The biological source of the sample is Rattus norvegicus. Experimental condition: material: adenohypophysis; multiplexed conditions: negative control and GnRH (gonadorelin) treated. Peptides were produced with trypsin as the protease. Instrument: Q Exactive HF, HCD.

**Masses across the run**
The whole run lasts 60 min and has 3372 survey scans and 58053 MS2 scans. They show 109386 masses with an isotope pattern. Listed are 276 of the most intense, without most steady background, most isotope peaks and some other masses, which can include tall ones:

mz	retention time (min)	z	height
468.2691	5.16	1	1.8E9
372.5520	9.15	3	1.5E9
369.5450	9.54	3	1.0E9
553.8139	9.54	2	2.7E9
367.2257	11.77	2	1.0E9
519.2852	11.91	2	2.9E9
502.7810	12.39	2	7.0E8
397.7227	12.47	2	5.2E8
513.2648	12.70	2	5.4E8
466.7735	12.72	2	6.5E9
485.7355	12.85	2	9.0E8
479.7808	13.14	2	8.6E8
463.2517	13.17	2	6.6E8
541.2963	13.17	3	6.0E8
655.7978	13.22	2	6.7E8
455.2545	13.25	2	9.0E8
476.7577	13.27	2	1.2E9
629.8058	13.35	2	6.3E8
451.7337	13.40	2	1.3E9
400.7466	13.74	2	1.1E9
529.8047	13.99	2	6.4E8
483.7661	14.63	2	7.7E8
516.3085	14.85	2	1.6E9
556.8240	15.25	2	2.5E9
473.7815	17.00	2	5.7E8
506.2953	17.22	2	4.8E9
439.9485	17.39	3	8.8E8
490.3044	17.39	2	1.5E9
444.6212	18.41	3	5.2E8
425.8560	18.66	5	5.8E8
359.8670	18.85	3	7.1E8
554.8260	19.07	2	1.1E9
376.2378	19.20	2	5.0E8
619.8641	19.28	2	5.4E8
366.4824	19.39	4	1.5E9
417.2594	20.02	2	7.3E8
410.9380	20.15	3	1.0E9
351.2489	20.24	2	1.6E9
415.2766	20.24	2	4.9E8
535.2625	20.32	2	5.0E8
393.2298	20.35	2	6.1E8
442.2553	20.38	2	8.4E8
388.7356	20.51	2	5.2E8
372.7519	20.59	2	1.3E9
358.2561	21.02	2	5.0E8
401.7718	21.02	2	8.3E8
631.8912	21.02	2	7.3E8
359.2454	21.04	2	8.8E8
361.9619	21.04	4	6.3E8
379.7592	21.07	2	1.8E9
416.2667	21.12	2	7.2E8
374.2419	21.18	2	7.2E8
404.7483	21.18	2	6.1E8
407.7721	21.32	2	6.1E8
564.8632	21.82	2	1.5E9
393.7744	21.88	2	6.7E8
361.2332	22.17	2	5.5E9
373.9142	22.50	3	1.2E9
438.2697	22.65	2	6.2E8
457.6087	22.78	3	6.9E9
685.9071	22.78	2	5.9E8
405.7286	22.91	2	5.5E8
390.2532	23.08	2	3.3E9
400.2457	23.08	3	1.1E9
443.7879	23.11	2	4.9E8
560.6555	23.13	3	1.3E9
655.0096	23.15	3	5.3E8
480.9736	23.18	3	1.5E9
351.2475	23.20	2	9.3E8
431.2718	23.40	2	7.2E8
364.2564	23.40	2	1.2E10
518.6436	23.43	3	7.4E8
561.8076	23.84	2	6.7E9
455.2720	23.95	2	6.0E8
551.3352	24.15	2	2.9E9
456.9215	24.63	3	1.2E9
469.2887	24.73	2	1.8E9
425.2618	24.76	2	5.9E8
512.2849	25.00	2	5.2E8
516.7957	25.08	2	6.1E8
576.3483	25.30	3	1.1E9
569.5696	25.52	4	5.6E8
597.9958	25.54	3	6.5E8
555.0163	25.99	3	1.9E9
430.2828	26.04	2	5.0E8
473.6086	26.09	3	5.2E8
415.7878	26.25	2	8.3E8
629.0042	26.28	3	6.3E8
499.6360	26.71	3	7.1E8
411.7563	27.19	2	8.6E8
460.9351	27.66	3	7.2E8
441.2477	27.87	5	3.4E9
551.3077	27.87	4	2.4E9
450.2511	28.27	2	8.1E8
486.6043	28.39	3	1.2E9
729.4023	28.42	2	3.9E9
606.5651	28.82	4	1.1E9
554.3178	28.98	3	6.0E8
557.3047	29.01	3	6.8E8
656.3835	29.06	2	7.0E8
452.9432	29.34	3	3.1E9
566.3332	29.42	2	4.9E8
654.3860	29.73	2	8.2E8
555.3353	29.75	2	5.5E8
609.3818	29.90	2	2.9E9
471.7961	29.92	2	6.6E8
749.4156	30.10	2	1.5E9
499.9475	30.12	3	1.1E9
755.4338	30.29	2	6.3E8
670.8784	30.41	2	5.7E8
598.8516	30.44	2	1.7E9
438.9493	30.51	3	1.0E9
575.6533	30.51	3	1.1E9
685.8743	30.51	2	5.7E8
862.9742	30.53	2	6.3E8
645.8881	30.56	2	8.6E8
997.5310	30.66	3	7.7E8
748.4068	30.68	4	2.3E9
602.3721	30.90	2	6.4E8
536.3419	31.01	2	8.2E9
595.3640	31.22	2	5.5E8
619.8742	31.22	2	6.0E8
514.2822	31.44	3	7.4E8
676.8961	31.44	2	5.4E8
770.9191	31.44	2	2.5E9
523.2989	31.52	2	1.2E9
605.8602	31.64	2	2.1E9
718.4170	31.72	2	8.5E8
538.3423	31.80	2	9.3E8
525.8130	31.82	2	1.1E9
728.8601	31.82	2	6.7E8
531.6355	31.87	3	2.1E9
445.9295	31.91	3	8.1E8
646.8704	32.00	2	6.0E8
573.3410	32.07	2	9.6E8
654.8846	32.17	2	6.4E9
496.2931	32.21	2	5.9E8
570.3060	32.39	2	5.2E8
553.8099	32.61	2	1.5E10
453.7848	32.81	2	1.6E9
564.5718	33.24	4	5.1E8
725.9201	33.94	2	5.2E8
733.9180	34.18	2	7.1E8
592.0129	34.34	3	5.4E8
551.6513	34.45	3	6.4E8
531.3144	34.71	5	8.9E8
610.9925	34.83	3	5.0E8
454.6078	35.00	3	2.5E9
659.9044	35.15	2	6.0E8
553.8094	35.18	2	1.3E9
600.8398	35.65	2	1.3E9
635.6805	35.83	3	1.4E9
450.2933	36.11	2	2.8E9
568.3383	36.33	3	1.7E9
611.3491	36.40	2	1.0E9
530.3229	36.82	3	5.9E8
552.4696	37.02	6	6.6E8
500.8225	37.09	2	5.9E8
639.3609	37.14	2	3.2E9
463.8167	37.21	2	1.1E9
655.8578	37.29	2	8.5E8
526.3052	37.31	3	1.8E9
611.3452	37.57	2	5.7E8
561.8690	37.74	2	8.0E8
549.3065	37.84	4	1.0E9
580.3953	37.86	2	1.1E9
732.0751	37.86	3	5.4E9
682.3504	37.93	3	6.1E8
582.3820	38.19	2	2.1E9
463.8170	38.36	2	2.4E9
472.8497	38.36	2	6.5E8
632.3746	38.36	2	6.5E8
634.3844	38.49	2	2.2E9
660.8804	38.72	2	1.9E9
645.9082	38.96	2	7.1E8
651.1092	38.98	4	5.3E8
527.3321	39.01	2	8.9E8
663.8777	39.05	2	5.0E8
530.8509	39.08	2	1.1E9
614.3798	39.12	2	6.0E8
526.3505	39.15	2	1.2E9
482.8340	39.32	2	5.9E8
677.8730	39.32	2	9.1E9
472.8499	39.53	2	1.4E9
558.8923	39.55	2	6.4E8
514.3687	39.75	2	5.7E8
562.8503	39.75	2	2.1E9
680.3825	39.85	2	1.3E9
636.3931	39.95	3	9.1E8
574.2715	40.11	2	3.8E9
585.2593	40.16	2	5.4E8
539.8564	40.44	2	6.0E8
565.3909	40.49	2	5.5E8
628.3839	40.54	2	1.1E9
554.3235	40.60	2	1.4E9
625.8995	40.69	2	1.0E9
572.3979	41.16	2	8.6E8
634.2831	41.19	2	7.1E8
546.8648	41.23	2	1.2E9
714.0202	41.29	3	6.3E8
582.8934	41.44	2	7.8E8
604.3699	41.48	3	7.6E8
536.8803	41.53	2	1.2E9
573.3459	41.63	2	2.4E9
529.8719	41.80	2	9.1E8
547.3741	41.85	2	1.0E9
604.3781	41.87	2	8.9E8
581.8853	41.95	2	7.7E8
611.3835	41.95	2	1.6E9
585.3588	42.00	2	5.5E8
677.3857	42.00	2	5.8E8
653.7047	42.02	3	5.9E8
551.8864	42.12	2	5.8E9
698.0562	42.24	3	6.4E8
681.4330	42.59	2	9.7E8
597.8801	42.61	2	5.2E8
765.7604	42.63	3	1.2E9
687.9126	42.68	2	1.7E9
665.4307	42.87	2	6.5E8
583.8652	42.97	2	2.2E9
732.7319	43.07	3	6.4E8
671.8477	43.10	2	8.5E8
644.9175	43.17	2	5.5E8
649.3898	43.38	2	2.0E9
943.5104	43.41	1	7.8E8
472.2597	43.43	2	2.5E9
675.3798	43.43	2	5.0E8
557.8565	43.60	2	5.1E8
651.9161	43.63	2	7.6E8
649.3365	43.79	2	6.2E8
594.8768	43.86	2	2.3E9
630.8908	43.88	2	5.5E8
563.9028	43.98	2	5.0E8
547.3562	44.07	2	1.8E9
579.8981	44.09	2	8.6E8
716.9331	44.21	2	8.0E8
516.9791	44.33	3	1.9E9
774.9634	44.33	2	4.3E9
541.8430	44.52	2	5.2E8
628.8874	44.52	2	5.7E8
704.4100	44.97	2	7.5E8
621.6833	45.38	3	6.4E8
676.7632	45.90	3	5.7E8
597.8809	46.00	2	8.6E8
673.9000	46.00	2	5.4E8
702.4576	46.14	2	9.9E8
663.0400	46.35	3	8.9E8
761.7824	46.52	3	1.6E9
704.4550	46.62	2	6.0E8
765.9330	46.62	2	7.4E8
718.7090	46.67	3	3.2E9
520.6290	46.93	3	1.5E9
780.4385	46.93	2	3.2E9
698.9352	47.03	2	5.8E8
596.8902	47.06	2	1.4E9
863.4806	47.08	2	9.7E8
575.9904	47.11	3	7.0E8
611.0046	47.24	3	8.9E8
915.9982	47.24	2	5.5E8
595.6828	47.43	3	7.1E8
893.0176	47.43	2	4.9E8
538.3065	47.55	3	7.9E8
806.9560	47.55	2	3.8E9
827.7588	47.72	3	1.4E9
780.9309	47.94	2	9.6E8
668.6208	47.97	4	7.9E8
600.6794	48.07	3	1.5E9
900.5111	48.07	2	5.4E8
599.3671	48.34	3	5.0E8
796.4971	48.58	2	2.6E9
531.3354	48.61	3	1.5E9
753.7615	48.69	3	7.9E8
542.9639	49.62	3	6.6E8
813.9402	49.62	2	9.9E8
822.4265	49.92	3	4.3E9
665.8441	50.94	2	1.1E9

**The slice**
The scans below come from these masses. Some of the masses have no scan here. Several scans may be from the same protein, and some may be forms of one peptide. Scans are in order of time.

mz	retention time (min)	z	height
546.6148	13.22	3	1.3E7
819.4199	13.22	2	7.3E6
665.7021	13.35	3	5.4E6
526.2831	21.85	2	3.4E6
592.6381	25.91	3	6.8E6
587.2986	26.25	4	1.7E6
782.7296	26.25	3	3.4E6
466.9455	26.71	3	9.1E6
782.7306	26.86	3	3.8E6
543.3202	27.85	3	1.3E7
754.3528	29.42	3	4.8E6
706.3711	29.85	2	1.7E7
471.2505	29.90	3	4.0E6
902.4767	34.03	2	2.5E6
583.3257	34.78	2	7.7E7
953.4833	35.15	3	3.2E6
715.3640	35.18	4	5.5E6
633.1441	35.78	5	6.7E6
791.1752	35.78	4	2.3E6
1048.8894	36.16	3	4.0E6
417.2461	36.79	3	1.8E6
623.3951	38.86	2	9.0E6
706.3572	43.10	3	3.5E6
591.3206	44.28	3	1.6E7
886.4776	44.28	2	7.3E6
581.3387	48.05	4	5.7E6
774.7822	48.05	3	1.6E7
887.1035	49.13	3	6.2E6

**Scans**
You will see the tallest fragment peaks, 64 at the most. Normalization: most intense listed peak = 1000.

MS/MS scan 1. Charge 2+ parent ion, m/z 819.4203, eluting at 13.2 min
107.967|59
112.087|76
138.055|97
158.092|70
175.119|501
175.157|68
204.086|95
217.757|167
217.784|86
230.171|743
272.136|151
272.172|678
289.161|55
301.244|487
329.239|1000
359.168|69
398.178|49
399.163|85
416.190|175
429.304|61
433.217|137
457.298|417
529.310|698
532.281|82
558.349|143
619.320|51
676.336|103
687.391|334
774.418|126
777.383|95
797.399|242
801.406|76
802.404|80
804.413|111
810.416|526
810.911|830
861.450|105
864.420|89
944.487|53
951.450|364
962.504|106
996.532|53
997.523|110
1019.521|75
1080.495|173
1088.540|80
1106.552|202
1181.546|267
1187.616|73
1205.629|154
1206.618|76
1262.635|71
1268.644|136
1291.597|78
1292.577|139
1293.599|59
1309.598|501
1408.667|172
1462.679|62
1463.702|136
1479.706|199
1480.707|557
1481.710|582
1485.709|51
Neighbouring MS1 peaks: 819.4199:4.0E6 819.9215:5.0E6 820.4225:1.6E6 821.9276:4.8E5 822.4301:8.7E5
Peptide: (tmt)-VQTESSTGSVGSNR
How sure: very high, 99%
Explained peaks: R-NH3 immonium at 112.087, y1-NH3 at 158.092, y1 at 175.119, intact tag at 230.171, y2-NH3 at 272.136, y2 at 289.161, a1 at 301.244, b1 at 329.239, y3-NH3 at 359.168, y4-NH3 at 416.190, a2 at 429.304, y4 at 433.217, b2 at 457.298, y5 at 532.281, b3 at 558.349, y6 at 619.320, y7 at 676.336, b4 at 687.391, b5 at 774.418, y8 at 777.383, prec-H2O++ at 810.416, prec-NH3++ at 810.911, b6 at 861.450, y9 at 864.420, b7-H2O at 944.487, y10 at 951.450, b7 at 962.504, b8 at 1019.521, y11 at 1080.495, b9-H2O at 1088.540, b9 at 1106.552, y12 at 1181.546, b10-H2O at 1187.616, b10 at 1205.629, b11 at 1262.635, y13-H2O at 1291.597, y13-NH3 at 1292.577, y13 at 1309.598, b13 at 1463.702

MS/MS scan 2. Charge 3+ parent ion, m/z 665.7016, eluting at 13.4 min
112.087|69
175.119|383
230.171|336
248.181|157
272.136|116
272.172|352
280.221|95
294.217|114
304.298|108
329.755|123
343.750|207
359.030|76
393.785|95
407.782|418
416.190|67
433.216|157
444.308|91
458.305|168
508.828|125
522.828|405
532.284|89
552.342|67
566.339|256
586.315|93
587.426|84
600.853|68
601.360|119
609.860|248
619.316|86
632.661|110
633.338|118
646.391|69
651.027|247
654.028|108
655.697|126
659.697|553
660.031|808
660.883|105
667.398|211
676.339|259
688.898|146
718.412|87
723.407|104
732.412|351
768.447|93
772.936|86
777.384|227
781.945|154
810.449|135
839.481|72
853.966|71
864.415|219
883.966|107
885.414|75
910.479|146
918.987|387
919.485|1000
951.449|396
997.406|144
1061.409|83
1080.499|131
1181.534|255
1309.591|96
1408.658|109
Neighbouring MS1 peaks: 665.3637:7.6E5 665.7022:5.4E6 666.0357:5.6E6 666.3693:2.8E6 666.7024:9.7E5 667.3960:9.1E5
Compared with scan 1, this peptide measures about 357.26 Da heavier. Recurring here: scan 1's y6, y7, y8, y9, y10, y11, y12 and y13.
Peptide: (tmt)-K(tmt)VQTESSTGSVGSNR
How sure: very high, 99%
Explained peaks: R-NH3 immonium at 112.087, y1 at 175.119, intact tag at 230.171, y2-NH3 at 272.136, b1++ at 294.217, b2++ at 343.750, b3++ at 407.782, y4-NH3 at 416.190, y4 at 433.216, b4++ at 458.305, b5++ at 522.828, y5 at 532.284, b6++ at 566.339, b1 at 587.426, b7-H2O++ at 600.853, b7++ at 609.860, y6 at 619.316, prec-H2O+++ at 659.697, prec-NH3+++ at 660.031, y7 at 676.339, b9++ at 688.898, b10-H2O++ at 723.407, b10++ at 732.412, b11-H2O++ at 772.936, y8 at 777.384, b11++ at 781.945, b12++ at 810.449, b13++ at 853.966, y9 at 864.415, y10 at 951.449, y11 at 1080.499, y12 at 1181.534, y13 at 1309.591, y14 at 1408.658

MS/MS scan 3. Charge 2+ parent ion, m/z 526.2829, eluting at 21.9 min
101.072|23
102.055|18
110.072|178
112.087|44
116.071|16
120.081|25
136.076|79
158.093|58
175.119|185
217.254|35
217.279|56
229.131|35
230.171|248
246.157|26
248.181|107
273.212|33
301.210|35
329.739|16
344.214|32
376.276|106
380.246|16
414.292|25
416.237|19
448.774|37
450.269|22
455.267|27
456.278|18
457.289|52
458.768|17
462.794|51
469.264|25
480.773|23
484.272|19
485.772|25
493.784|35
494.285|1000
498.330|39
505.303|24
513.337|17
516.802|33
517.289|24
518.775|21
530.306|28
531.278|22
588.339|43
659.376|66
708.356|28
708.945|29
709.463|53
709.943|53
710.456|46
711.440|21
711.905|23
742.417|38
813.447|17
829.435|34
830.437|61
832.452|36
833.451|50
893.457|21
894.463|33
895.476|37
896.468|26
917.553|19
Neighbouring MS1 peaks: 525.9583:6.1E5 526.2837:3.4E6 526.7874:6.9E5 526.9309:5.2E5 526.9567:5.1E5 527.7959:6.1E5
Peptide: (tmt)-NLMAM(ox)AR
How sure: high, 90%
Explained peaks: R-NH3 immonium at 112.087, y1-NH3 at 158.093, y1 at 175.119, y2-NH3 at 229.131, intact tag at 230.171, y2 at 246.157, b1 at 344.214, prec-CH4SO++ at 494.285, b3 at 588.339, b4 at 659.376, y6 at 708.356, b5-CH4SO at 742.417, b6-CH4SO at 813.447

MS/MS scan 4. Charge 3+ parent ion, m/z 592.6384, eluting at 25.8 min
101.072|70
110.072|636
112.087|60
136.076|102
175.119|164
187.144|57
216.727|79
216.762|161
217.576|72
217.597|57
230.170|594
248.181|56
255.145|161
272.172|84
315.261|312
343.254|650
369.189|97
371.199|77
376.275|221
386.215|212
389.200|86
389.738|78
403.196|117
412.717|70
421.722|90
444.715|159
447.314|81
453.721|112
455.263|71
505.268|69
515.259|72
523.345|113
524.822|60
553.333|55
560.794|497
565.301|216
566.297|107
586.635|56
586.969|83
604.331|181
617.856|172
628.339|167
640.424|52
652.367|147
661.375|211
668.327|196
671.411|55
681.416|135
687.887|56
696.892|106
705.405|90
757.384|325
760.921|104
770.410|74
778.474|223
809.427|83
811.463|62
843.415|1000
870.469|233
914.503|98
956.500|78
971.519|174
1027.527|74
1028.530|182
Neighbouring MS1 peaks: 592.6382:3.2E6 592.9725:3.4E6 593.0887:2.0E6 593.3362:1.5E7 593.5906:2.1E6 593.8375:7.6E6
Peptide: (tmt)-M(ox)GAYHTIELEPNR
How sure: high, 95%
Explained peaks: H immonium at 110.072, R-NH3 immonium at 112.087, Y immonium at 136.076, y1 at 175.119, intact tag at 230.170, y3-NH3 at 369.189, y3 at 386.215, b5++ at 403.196, b6-H2O++ at 444.715, b6++ at 453.721, b3 at 505.268, y4 at 515.259, prec-H2O+++ at 586.635, prec-NH3+++ at 586.969, b4-CH4SO at 604.331, y5 at 628.339, b4 at 668.327, y6 at 757.384, y7 at 870.469, y8 at 971.519

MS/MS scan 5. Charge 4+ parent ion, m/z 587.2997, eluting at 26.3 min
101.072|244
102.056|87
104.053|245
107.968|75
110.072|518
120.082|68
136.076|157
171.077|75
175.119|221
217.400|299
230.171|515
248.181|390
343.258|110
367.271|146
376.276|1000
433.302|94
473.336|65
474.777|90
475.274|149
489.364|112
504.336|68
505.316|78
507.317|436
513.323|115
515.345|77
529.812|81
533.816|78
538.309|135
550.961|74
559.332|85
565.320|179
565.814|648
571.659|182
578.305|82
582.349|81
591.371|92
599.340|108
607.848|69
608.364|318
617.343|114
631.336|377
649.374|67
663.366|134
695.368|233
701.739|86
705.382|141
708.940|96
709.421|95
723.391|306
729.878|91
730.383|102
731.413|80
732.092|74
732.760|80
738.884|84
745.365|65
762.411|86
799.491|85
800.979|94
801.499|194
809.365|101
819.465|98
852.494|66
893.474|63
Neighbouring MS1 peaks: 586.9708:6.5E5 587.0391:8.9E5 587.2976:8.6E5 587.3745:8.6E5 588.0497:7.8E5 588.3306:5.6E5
Peptide: (tmt)-GRPM(ox)VISSGMQSM(ox)DTMK(tmt)
How sure: high, 95%
Explained peaks: Q immonium at 101.072, M immonium at 104.053, intact tag at 230.171, y1 at 376.276, y2 at 507.317, b9++ at 565.814, y3 at 608.364, b10++ at 631.336, b11++ at 695.368, y4-H2O at 705.382, y4 at 723.391, b12-H2O++ at 729.878, b12-H2O++ isotope at 730.383, b12++ at 738.884

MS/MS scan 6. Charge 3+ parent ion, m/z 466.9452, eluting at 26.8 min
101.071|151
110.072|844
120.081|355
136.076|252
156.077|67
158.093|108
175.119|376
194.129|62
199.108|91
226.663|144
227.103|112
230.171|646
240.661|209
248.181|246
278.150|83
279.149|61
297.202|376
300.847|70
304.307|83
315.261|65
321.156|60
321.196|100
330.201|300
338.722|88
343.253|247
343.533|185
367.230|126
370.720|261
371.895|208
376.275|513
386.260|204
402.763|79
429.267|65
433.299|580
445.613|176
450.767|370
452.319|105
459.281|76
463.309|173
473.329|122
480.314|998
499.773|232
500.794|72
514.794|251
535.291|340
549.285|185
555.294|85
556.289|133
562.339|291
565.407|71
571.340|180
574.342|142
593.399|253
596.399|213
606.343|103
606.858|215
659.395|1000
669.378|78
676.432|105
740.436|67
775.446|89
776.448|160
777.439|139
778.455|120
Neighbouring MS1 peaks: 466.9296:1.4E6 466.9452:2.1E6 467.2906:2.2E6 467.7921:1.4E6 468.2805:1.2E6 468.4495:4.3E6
Peptide: (tmt)-LHLM(ox)PEGK(tmt)
How sure: very high, 99%
Explained peaks: H immonium at 110.072, int(PE-CO) at 199.108, int(PE) at 227.103, intact tag at 230.171, b2++ at 240.661, b3++ at 297.202, a1 at 315.261, y4-H2O++ at 321.196, y4++ at 330.201, b1 at 343.253, b4++ at 370.720, y1 at 376.275, y2 at 433.299, prec-CH4SO+++ at 445.613, a2 at 452.319, b2 at 480.314, y3 at 562.339, a3 at 565.407, b3 at 593.399, y4 at 659.395, b4-CH4SO at 676.432, b4 at 740.436

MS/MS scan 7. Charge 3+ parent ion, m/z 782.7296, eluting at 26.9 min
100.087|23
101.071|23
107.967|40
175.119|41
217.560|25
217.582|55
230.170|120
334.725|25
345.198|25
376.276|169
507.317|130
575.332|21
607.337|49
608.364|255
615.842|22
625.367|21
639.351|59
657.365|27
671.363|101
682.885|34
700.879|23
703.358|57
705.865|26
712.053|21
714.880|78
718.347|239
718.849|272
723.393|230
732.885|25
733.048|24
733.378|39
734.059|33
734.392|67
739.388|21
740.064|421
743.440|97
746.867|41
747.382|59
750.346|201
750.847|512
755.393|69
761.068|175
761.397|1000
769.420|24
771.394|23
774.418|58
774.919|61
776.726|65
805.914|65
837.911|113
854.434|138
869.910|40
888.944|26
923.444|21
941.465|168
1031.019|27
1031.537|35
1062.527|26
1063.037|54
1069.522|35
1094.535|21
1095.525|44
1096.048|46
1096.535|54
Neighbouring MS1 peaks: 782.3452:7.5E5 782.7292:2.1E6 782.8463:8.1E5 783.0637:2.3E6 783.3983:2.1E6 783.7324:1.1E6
Same neutral mass as scan 5, in a different charge state. A modification may sit on another residue here, which would move the fragments between the two sites. Shared peaks include that scan's y1, y2, y3 and y4.
Peptide: (tmt)-GRPM(ox)VISSGM(ox)QSMDTMK(tmt)
How sure: high, 90%
Explained peaks: Q immonium at 101.071, intact tag at 230.170, y1 at 376.276, y2 at 507.317, y3 at 608.364, b11++ at 703.358, y4 at 723.393, prec-CH4SO+++ at 761.397, b5-NH3 at 769.420, prec-H2O+++ at 776.726, y5 at 854.434, b14++ at 869.910, y6 at 941.465, y7 at 1069.522

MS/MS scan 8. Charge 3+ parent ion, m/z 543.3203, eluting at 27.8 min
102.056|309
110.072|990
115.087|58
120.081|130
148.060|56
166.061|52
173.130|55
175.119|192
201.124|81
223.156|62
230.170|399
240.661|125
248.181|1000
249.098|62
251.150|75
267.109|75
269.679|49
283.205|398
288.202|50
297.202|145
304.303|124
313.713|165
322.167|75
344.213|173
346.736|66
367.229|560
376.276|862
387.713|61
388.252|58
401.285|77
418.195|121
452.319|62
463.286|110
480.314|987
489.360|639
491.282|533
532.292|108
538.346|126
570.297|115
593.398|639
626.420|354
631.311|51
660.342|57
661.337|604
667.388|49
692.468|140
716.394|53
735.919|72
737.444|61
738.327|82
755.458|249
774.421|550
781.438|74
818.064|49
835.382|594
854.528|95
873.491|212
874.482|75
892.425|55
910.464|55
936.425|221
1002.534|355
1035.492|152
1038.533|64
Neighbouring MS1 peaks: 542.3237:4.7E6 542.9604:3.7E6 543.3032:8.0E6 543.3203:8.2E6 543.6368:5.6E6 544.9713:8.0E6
Peptide: (tmt)-SNTEIVEHIK(tmt)
How sure: very high, 98%
Explained peaks: E immonium at 102.056, H immonium at 110.072, intact tag at 230.170, y3++ at 313.713, y1 at 376.276, y2 at 489.360, b3 at 532.292, b8++ at 570.297, y3 at 626.420, b4 at 661.337, y4-H2O at 737.444, y4 at 755.458, b5 at 774.421, y5 at 854.528, b6 at 873.491, b7 at 1002.534

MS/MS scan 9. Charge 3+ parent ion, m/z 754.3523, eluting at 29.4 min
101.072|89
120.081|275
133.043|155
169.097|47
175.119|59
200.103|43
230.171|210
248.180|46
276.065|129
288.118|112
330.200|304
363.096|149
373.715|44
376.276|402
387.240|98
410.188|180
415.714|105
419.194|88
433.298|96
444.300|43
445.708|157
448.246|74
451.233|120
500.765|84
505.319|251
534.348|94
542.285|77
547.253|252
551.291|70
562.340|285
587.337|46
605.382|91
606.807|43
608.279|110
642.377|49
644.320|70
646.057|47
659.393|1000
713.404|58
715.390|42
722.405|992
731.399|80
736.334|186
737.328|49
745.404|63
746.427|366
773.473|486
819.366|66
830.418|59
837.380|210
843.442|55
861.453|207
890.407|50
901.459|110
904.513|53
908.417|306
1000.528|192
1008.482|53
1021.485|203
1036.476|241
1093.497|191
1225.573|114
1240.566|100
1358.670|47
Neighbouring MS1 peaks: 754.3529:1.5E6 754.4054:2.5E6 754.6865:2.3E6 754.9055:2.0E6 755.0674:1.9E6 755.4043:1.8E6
Peptide: (tmt)-SMC(cam)QTAQGFC(cam)DSPGEK(tmt)
How sure: very high, 99%
Explained peaks: Q immonium at 101.072, F immonium at 120.081, C(cam) immonium at 133.043, int(AQ) at 200.103, intact tag at 230.171, int(C(cam)D) at 276.065, y4++ at 330.200, int(C(cam)DS) at 363.096, y5++ at 373.715, y1 at 376.276, b2 at 448.246, y2 at 505.319, y3 at 562.340, b3 at 608.279, y4 at 659.393, b4 at 736.334, y5 at 746.427, b5-H2O at 819.366, b5 at 837.380, y6-H2O at 843.442, y6 at 861.453, b6-H2O at 890.407, b6 at 908.417, a7 at 1008.482, y7 at 1021.485, b7 at 1036.476, b8 at 1093.497, y9 at 1225.573, b9 at 1240.566

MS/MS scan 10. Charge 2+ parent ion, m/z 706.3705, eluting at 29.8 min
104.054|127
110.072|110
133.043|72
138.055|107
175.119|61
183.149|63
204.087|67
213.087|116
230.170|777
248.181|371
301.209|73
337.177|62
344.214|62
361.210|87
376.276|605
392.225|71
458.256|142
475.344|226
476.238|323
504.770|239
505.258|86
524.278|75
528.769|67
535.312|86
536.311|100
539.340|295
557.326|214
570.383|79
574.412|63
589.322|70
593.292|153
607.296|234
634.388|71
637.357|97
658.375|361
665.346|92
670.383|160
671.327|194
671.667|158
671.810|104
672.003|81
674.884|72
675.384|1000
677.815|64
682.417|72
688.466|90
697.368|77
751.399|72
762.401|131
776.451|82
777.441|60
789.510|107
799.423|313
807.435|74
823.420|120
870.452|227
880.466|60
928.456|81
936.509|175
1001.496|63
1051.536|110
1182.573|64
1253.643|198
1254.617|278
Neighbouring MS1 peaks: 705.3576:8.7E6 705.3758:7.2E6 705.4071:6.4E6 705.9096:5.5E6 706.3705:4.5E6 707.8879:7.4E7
Peptide: (tmt)-MDLGEC(cam)TK(tmt)
How sure: very high, 99%
Explained peaks: M immonium at 104.054, C(cam) immonium at 133.043, intact tag at 230.170, b1 at 361.210, y1 at 376.276, b2 at 476.238, b3 at 589.322, y3 at 637.357, prec-H2O++ at 697.368, y5 at 823.420, y6 at 936.509, y7 at 1051.536

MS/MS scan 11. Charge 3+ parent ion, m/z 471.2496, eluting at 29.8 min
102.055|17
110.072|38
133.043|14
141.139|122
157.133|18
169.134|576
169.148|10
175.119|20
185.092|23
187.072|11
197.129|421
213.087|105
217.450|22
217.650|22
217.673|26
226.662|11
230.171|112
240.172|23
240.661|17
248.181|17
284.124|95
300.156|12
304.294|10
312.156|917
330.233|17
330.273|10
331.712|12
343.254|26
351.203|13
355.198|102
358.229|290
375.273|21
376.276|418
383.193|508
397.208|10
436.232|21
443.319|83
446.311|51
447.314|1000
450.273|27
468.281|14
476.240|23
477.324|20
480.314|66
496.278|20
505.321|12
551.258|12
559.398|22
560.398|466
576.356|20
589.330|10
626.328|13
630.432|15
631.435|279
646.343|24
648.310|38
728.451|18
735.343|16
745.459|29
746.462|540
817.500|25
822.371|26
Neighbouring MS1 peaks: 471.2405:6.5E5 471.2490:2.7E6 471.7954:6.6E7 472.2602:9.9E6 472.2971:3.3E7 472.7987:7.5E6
Peptide: (tmt)-MDLGEC(cam)TK(tmt)
How sure: high, 90%
Explained peaks: E immonium at 102.055, C(cam) immonium at 133.043, intact tag at 230.171, y1 at 376.276, b2 at 476.240, y2 at 477.324, b4 at 646.343

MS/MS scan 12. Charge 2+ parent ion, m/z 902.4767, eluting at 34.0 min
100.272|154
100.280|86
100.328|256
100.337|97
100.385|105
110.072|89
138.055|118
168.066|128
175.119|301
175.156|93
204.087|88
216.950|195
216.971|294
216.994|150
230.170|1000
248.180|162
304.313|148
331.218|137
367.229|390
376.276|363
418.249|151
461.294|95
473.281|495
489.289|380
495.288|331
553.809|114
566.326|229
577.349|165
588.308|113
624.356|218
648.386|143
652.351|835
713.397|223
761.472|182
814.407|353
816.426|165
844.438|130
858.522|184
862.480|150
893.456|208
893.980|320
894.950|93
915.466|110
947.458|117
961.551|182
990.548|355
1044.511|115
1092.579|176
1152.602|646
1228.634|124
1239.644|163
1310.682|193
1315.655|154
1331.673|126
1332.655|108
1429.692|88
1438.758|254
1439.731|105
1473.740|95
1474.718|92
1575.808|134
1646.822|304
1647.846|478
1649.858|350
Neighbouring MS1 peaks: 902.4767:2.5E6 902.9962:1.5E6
Peptide: (tmt)-TSAYPLQPEDANLR
How sure: very high, 99%
Explained peaks: y1 at 175.119, intact tag at 230.170, b1 at 331.218, b2 at 418.249, a3 at 461.294, y4 at 473.281, b3 at 489.289, y5 at 588.308, a4 at 624.356, b4 at 652.351, y7 at 814.407, b6 at 862.480, prec-H2O++ at 893.456, prec-NH3++ at 893.980, b7 at 990.548, y10 at 1152.602, y11 at 1315.655, b10 at 1331.673, y13 at 1473.740

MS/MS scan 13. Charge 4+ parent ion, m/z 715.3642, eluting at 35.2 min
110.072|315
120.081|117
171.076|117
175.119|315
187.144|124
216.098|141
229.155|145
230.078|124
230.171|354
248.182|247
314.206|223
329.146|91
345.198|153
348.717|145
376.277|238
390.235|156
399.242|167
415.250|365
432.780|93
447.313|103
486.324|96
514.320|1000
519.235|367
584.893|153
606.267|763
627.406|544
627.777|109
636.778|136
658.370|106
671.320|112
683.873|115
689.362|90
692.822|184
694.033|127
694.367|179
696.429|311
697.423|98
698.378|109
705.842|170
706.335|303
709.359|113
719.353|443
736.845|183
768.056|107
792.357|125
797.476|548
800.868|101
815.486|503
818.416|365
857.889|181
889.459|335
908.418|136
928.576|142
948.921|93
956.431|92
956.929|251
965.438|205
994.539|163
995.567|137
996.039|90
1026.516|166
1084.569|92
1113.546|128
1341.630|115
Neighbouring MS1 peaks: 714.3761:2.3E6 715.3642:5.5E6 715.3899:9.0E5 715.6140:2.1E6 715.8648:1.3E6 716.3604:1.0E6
Peptide: (tmt)-GQVLSTINTNQMNNSHAVISPC(cam)SR with an M+1 precursor
How sure: very high, 99%
Explained peaks: H immonium at 110.072, y1 at 175.119, int(NT) at 216.098, intact tag at 230.171, b2 at 415.250, a3 at 486.324, b3 at 514.320, y4 at 519.235, y5 at 606.267, b4 at 627.406, y12++ at 671.320, b5-H2O at 696.429, y6 at 719.353, y13++ at 736.845, y14-NH3++ at 792.357, b6-H2O at 797.476, y14++ at 800.868, b6 at 815.486, y7 at 818.416, y15++ at 857.889, y8 at 889.459, y16++ at 908.418, b7 at 928.576, y17-H2O++ at 956.431, y17-NH3++ at 956.929, y17++ at 965.438, y9 at 1026.516, y10 at 1113.546, y12 at 1341.630

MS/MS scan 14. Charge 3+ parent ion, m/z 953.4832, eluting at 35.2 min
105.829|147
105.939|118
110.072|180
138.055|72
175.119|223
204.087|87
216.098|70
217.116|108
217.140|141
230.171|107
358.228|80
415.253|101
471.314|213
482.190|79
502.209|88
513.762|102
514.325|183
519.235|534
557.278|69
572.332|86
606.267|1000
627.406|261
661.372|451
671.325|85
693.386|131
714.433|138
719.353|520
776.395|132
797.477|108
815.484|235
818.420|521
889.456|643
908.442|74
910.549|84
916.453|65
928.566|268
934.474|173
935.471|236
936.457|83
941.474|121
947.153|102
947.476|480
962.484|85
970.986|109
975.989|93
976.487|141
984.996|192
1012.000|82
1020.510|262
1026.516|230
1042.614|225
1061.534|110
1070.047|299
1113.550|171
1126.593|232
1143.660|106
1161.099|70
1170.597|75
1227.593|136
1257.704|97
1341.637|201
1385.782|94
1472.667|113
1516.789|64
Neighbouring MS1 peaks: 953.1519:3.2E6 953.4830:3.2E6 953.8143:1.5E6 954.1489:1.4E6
Peptide: (tmt)-GQVLSTINTNQMNNSHAVISPC(cam)SR with an M+1 precursor
How sure: very high, 99%
Explained peaks: H immonium at 110.072, y1 at 175.119, int(NT) at 216.098, intact tag at 230.171, b2 at 415.253, y4-NH3 at 502.209, y9++ at 513.762, b3 at 514.325, y4 at 519.235, y10++ at 557.278, y5 at 606.267, b4 at 627.406, y12++ at 671.325, b5 at 714.433, y6 at 719.353, b6-H2O at 797.477, b6 at 815.484, y7 at 818.420, y8 at 889.456, b7-H2O at 910.549, b7 at 928.566, prec-H2O+++ at 947.153, prec-NH3+++ at 947.476, b16-H2O++ at 975.989, b16-NH3++ at 976.487, b16++ at 984.996, b17-NH3++ at 1012.000, b17++ at 1020.510, y9 at 1026.516, b8 at 1042.614, b18-NH3++ at 1061.534, b18++ at 1070.047, y10 at 1113.550, b19++ at 1126.593, b9 at 1143.660, b20-H2O++ at 1161.099, y11 at 1227.593, b10 at 1257.704, y12 at 1341.637, y13 at 1472.667, b12 at 1516.789

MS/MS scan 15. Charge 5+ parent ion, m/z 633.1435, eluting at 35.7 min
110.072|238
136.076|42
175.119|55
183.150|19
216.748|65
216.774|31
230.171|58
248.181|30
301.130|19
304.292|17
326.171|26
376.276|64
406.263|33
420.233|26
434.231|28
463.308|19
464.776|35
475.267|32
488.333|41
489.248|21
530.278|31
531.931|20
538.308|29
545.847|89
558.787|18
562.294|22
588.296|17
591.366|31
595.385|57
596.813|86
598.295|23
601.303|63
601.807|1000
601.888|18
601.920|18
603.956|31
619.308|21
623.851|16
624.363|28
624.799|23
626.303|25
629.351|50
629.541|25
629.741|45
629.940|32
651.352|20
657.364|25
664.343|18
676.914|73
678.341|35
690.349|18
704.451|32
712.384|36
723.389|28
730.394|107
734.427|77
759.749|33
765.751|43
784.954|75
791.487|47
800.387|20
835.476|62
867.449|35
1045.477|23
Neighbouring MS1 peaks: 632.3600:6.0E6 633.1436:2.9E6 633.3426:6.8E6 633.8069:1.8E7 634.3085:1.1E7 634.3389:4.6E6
Peptide: (tmt)-ENGVTHPIDYHTTDYVDEIK(tmt)K(tmt)
How sure: very high, 99%
Explained peaks: H immonium at 110.072, Y immonium at 136.076, intact tag at 230.171, int(YH) at 301.130, int(PID) at 326.171, y1 at 376.276, b6++ at 434.231, y4++ at 488.333, b3 at 530.278, b12+++ at 531.931, y5++ at 545.847, b9-NH3++ at 588.296, y6++ at 595.385, b9++ at 596.813, b14+++ at 603.956, b4 at 629.351, prec-H2O^5 at 629.541, prec-NH3^5 at 629.741, prec-NH3^5 isotope at 629.940, y12+++ at 657.364, y7++ at 676.914, b10++ at 678.341, b5-H2O at 712.384, b5 at 730.394, y8++ at 734.427, y15+++ at 765.751, y9++ at 784.954, y10++ at 835.476, b6 at 867.449

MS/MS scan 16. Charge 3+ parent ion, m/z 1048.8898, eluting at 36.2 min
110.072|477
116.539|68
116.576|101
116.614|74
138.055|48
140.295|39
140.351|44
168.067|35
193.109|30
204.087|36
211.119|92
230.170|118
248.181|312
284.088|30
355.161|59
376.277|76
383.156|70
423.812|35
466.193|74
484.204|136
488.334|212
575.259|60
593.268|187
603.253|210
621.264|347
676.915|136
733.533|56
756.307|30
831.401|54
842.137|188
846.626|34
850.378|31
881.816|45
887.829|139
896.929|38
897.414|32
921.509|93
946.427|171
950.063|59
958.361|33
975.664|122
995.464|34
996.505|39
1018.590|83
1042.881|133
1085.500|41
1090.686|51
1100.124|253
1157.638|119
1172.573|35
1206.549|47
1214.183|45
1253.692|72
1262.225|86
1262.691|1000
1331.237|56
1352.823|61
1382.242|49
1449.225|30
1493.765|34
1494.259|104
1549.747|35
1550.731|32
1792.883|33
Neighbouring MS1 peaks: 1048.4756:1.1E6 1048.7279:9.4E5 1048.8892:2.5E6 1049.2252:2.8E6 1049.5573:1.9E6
Peptide: (tmt)-EN(-nh3)GVTHPIDYHTTDYVDEIK(tmt)K(tmt)
How sure: very low, 30%
Explained peaks: H immonium at 110.072, intact tag at 230.170, int(N(-nh3)GVT) at 355.161, y1 at 376.277, y3++ at 423.812, y4++ at 488.334, y7++ at 676.915, y2 at 733.533, y3 at 846.626, b14++ at 896.929, y4 at 975.664, prec-H2O+++ at 1042.881, b17++ at 1085.500, y5 at 1090.686, b19++ at 1206.549, y7 at 1352.823

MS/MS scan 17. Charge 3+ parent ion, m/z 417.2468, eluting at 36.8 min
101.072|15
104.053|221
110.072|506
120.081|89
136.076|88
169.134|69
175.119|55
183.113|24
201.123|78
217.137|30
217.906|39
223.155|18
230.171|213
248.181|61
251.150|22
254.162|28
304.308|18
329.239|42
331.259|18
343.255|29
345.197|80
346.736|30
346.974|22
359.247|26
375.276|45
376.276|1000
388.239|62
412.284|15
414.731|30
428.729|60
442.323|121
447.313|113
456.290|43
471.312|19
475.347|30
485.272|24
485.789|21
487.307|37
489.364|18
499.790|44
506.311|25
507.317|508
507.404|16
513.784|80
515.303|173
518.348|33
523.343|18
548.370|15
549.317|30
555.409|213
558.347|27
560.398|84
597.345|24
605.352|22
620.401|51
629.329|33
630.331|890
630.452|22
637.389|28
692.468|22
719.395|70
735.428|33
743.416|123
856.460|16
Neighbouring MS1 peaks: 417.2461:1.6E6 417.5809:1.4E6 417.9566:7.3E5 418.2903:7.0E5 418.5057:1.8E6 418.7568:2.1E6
Peptide: (tmt)-DAVDLMK(tmt)
How sure: high, 95%
Explained peaks: M immonium at 104.053, intact tag at 230.171, y2++ at 254.162, b1 at 345.197, y1-NH3 at 359.247, y1 at 376.276, a2 at 388.239, a3 at 487.307, y2 at 507.317, b3 at 515.303, y3 at 620.401, b4 at 630.331, y4 at 735.428, b5 at 743.416

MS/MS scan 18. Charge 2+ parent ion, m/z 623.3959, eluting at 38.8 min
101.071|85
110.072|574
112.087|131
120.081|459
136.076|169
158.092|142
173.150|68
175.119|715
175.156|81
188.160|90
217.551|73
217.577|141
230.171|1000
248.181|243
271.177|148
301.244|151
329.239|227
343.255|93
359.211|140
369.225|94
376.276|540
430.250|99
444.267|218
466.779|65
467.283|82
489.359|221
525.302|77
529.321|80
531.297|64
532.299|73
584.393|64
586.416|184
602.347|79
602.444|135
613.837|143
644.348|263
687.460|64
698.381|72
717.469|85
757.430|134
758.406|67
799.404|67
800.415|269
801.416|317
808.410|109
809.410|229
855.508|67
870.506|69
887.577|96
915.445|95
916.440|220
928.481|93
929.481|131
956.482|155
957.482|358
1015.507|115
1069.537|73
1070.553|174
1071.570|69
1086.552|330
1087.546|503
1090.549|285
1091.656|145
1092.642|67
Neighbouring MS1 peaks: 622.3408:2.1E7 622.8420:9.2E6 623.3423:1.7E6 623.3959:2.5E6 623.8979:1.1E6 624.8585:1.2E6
Peptide: (tmt)-EAVDILK(tmt)
How sure: high, 90%
Alternatives: (tmt)-EAVDLLK(tmt), very low, 10%
The I/L forms fit the peaks equally well.
Explained peaks under the best match: intact tag at 230.171, b1 at 359.211, y1 at 376.276, b2 at 430.250, y2 at 489.359, b3 at 529.321, y3 at 602.444, b4 at 644.348, y4 at 717.469, b5 at 757.430, b6 at 870.506, y6 at 887.577

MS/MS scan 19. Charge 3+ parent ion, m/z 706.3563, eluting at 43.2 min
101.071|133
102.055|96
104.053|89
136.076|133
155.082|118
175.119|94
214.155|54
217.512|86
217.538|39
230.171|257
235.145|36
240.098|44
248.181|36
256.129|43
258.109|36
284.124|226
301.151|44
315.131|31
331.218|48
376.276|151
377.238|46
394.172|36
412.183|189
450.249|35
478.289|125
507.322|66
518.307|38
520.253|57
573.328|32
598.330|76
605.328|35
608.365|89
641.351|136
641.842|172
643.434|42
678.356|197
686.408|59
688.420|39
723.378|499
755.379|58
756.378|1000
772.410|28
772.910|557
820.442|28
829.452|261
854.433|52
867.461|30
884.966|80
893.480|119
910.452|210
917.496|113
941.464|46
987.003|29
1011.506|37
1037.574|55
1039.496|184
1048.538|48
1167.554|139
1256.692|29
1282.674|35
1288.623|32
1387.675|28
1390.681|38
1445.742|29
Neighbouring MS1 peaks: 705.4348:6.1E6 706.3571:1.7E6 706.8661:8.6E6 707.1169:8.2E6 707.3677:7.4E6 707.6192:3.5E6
Compared with scan 7, the neutral mass is about 229.12 Da lighter. The peaks in common include scan 7's y1, y2, y3, y5 and y6.
Peptide: (tmt)-PM(ox)VISSGMQSMDTMK(tmt)
How sure: high, 85%
Alternatives: (tmt)-P(ox)MVISSGMQSMDTMK(tmt), very low, 15%
Positional isomers that this scan does not fully resolve.
Explained peaks under the best match: Q immonium at 101.071, M immonium at 104.053, intact tag at 230.171, y1 at 376.276, y2 at 507.322, b3 at 573.328, y3 at 608.365, b4 at 686.408, y5 at 854.433, b7 at 917.496, y6 at 941.464, b8 at 1048.538

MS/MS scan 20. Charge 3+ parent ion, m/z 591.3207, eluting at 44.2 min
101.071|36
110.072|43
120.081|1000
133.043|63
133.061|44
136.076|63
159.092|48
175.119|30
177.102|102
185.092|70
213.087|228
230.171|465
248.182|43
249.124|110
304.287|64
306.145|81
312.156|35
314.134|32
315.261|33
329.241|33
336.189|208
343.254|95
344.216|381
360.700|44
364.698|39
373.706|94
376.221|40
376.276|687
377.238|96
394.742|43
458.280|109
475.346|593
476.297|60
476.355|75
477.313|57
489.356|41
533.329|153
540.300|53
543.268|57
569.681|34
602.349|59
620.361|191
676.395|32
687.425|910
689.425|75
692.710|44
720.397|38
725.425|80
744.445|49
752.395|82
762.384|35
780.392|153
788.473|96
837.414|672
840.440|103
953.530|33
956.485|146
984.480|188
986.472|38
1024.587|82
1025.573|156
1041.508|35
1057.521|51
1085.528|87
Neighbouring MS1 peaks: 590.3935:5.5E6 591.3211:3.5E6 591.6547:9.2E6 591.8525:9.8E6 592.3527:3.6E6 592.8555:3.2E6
Peptide: (tmt)-FVGSC(cam)GFTPDVK(tmt)
How sure: very high, 99%
Explained peaks: F immonium at 120.081, C(cam) immonium at 133.043, int(PD-CO) at 185.092, int(PD) at 213.087, intact tag at 230.171, int(FT) at 249.124, int(GFT) at 306.145, int(PDV) at 312.156, int(TPD) at 314.134, y4++ at 344.216, y1 at 376.276, b1 at 377.238, y5++ at 394.742, y2 at 475.346, b3 at 533.329, b4-H2O at 602.349, b4 at 620.361, y4 at 687.425, a5 at 752.395, b5-H2O at 762.384, b5 at 780.392, y5 at 788.473, b6 at 837.414, a7 at 956.485, b7 at 984.480, b8 at 1085.528

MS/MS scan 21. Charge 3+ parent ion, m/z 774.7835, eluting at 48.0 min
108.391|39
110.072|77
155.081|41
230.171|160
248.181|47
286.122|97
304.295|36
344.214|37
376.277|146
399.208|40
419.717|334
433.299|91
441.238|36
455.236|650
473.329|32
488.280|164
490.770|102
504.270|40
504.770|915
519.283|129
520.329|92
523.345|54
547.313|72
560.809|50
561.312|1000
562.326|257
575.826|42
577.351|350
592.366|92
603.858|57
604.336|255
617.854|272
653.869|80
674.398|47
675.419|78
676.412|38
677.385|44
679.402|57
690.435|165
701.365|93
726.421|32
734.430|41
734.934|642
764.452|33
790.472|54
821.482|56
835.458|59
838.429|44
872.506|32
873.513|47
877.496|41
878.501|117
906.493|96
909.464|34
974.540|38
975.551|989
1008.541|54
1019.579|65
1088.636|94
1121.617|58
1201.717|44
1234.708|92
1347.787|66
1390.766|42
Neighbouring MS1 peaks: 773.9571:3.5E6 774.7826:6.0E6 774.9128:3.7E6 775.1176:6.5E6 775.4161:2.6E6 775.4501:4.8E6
Peptide: (tmt)-VGEGEHAVLLLPGMLGSGK(tmt)
How sure: very high, 99%
Explained peaks: H immonium at 110.072, int(PG) at 155.081, intact tag at 230.171, int(PGM) at 286.122, y1 at 376.277, int(LPGM) at 399.208, b6++ at 419.717, y2 at 433.299, b7++ at 455.236, y8++ at 488.280, b8++ at 504.770, y3 at 520.329, b9++ at 561.312, y4 at 577.351, b10++ at 617.854, b11++ at 674.398, y5 at 690.435, b5 at 701.365, y6 at 821.482, b6 at 838.429, y7 at 878.501, b7 at 909.464, y8 at 975.551, b8 at 1008.541, y9 at 1088.636, b9 at 1121.617, y10 at 1201.717, b10 at 1234.708, b11 at 1347.787

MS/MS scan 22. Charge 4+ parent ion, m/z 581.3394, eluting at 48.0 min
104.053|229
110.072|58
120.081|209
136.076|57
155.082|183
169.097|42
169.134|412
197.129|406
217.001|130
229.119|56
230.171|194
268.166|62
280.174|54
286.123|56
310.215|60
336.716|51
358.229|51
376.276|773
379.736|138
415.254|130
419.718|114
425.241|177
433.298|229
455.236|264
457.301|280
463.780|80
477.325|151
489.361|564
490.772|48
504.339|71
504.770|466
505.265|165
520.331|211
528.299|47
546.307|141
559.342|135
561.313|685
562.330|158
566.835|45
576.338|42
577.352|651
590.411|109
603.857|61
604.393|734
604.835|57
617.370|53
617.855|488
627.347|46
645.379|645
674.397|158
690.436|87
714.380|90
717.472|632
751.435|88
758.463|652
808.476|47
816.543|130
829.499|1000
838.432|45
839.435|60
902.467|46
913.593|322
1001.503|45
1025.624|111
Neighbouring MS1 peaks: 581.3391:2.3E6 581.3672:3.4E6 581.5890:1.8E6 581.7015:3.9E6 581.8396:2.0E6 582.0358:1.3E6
The same neutral mass as scan 21, in a different charge state and at about the same time. Recurring here: scan 21's b9++, b10++, b11++, y1, y2, y3, y4 and y5.
Peptide: (tmt)-VGEGEHAVLLLPGMLGSGK(tmt)
How sure: very high, 99%
Explained peaks: M immonium at 104.053, H immonium at 110.072, intact tag at 230.171, int(LPG) at 268.166, y4-H2O++ at 280.174, int(PGM) at 286.123, y5-H2O++ at 336.716, y1 at 376.276, b6++ at 419.718, y2 at 433.298, b7++ at 455.236, b8++ at 504.770, y3 at 520.331, y4-H2O at 559.342, b9++ at 561.313, y4 at 577.352, b10++ at 617.855, b11++ at 674.397, y5 at 690.436, b13++ at 751.435, b6 at 838.432
Further peaks fit a co-eluting peptide: (tmt)-QSTVLAPVIDLK(tmt) [z=3] - y2 at 489.361, b3 at 546.307, b4 at 645.379, y4 at 717.472, b5 at 758.463, y5 at 816.543, b6 at 829.499, y6 at 913.593, b8 at 1025.624

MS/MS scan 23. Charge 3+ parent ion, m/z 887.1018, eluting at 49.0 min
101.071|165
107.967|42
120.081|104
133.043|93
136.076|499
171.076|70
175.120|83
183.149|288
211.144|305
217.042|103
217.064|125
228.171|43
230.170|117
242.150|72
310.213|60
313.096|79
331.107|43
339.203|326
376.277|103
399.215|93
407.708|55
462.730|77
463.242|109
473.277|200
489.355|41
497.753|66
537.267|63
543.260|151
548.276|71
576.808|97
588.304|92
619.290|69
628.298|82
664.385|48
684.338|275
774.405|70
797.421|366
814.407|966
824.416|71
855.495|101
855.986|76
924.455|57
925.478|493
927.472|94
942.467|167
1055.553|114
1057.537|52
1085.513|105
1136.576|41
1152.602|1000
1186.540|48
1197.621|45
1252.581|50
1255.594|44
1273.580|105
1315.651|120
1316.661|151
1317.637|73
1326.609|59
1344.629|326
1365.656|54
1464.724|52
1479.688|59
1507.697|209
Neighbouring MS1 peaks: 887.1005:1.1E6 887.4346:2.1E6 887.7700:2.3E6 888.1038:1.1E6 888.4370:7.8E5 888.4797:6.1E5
Against scan 12, the neutral mass is about 855.34 Da heavier. The peaks in common include scan 12's y1, y4, y5, y7, y10 and y11. Moved by the same mass: that scan's b1 to 1186.540 (b7 here), b2 to 1273.580 (b8 here), b3 to 1344.629 (b9 here), b4 to 1507.697 (b10 here).
Peptide: (tmt)-FC(cam)FLQC(cam)TSAYPLQPEDANLR
How sure: very high, 99%
Explained peaks: Q immonium at 101.071, F immonium at 120.081, C(cam) immonium at 133.043, Y immonium at 136.076, y1 at 175.120, int(PL-CO) at 183.149, int(PL) at 211.144, intact tag at 230.170, int(LQ) at 242.150, int(PLQ) at 339.203, y7++ at 407.708, y8-H2O++ at 462.730, y4 at 473.277, b2 at 537.267, y10++ at 576.808, y5 at 588.304, b3 at 684.338, b4 at 797.421, y7 at 814.407, y8-H2O at 924.455, b5 at 925.478, y8 at 942.467, y9 at 1055.553, b6 at 1085.513, y10 at 1152.602, b7 at 1186.540, b8-H2O at 1255.594, b8 at 1273.580, y11 at 1315.651, y11 isotope at 1316.661, b9-H2O at 1326.609, b9 at 1344.629, a10 at 1479.688, b10 at 1507.697

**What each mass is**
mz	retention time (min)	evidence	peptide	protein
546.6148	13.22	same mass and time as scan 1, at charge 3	(tmt)-VQTESSTGSVGSNR	Pelo
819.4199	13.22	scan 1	(tmt)-VQTESSTGSVGSNR	Pelo
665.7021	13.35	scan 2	(tmt)-K(tmt)VQTESSTGSVGSNR	Pelo
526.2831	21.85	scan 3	(tmt)-NLMAM(ox)AR	Vat1
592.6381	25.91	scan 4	(tmt)-M(ox)GAYHTIELEPNR	Pelo
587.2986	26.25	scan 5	(tmt)-GRPM(ox)VISSGMQSM(ox)DTMK(tmt)	Nans
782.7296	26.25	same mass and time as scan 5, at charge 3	(tmt)-GRPM(ox)VISSGMQSM(ox)DTMK(tmt)	Nans
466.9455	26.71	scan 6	(tmt)-LHLM(ox)PEGK(tmt)	Bphl
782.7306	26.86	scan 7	(tmt)-GRPM(ox)VISSGM(ox)QSMDTMK(tmt)	Nans
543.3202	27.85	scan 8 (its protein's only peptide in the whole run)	(tmt)-SNTEIVEHIK(tmt)	Mrps25 (rests on one peptide)
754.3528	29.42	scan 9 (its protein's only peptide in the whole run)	(tmt)-SMC(cam)QTAQGFC(cam)DSPGEK(tmt)	Vps51 (rests on one peptide)
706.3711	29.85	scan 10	(tmt)-MDLGEC(cam)TK(tmt)	Luc7l1
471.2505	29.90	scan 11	(tmt)-MDLGEC(cam)TK(tmt)	Luc7l1
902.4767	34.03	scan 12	(tmt)-TSAYPLQPEDANLR	Nans
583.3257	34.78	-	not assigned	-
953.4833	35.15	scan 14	(tmt)-GQVLSTINTNQMNNSHAVISPC(cam)SR with an M+1 precursor	Tbl2
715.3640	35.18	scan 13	(tmt)-GQVLSTINTNQMNNSHAVISPC(cam)SR with an M+1 precursor	Tbl2
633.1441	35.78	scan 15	(tmt)-ENGVTHPIDYHTTDYVDEIK(tmt)K(tmt)	Vat1
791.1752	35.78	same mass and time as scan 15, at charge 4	(tmt)-ENGVTHPIDYHTTDYVDEIK(tmt)K(tmt)	Vat1
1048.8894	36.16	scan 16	(tmt)-EN(-nh3)GVTHPIDYHTTDYVDEIK(tmt)K(tmt) (only a guess)	Vat1, if the peptide is right
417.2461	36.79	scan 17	(tmt)-DAVDLMK(tmt)	Bphl
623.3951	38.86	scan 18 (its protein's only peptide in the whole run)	(tmt)-EAVDILK(tmt)	Ada (rests on one peptide)
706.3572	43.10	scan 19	(tmt)-PM(ox)VISSGMQSMDTMK(tmt) (site uncertain)	Nans
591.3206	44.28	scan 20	(tmt)-FVGSC(cam)GFTPDVK(tmt)	Tbl2
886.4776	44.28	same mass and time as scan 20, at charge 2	(tmt)-FVGSC(cam)GFTPDVK(tmt)	Tbl2
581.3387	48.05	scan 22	(tmt)-VGEGEHAVLLLPGMLGSGK(tmt)	Bphl
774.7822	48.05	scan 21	(tmt)-VGEGEHAVLLLPGMLGSGK(tmt)	Bphl
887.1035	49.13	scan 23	(tmt)-FC(cam)FLQC(cam)TSAYPLQPEDANLR	Nans

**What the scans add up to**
- Scans 1, 2 and 4: 3 peptides of Protein pelota homolog (Pelo, Q5XIP1). These scans cover residues 46-60 and 96-108 of its 385 residues.
- Scans 3 and 15: 2 peptides of Synaptic vesicle membrane protein VAT-1 homolog (Vat1, Q3MIE4). These scans cover residues 242-262 and 308-314 of its 404 residues. Scan 16 may belong here too.
- Scans 5, 7, 12, 19 and 23: 4 peptides of N-acetylneuraminate-9-phosphate synthase (Nans, A0A8I6GKW3). These scans cover residues 150-166 and 179-198 of its 363 residues.
- Scans 6, 17, 21 and 22: 3 peptides of Biphenyl hydrolase like (Bphl, F7FBS0). These scans cover residues 56-74, 120-126 and 264-271 of its 302 residues.
- Scans 13, 14 and 20: 2 peptides of Transducin beta-like protein 2 (Tbl2, A6J0E6). These scans cover residues 215-250 of its 442 residues.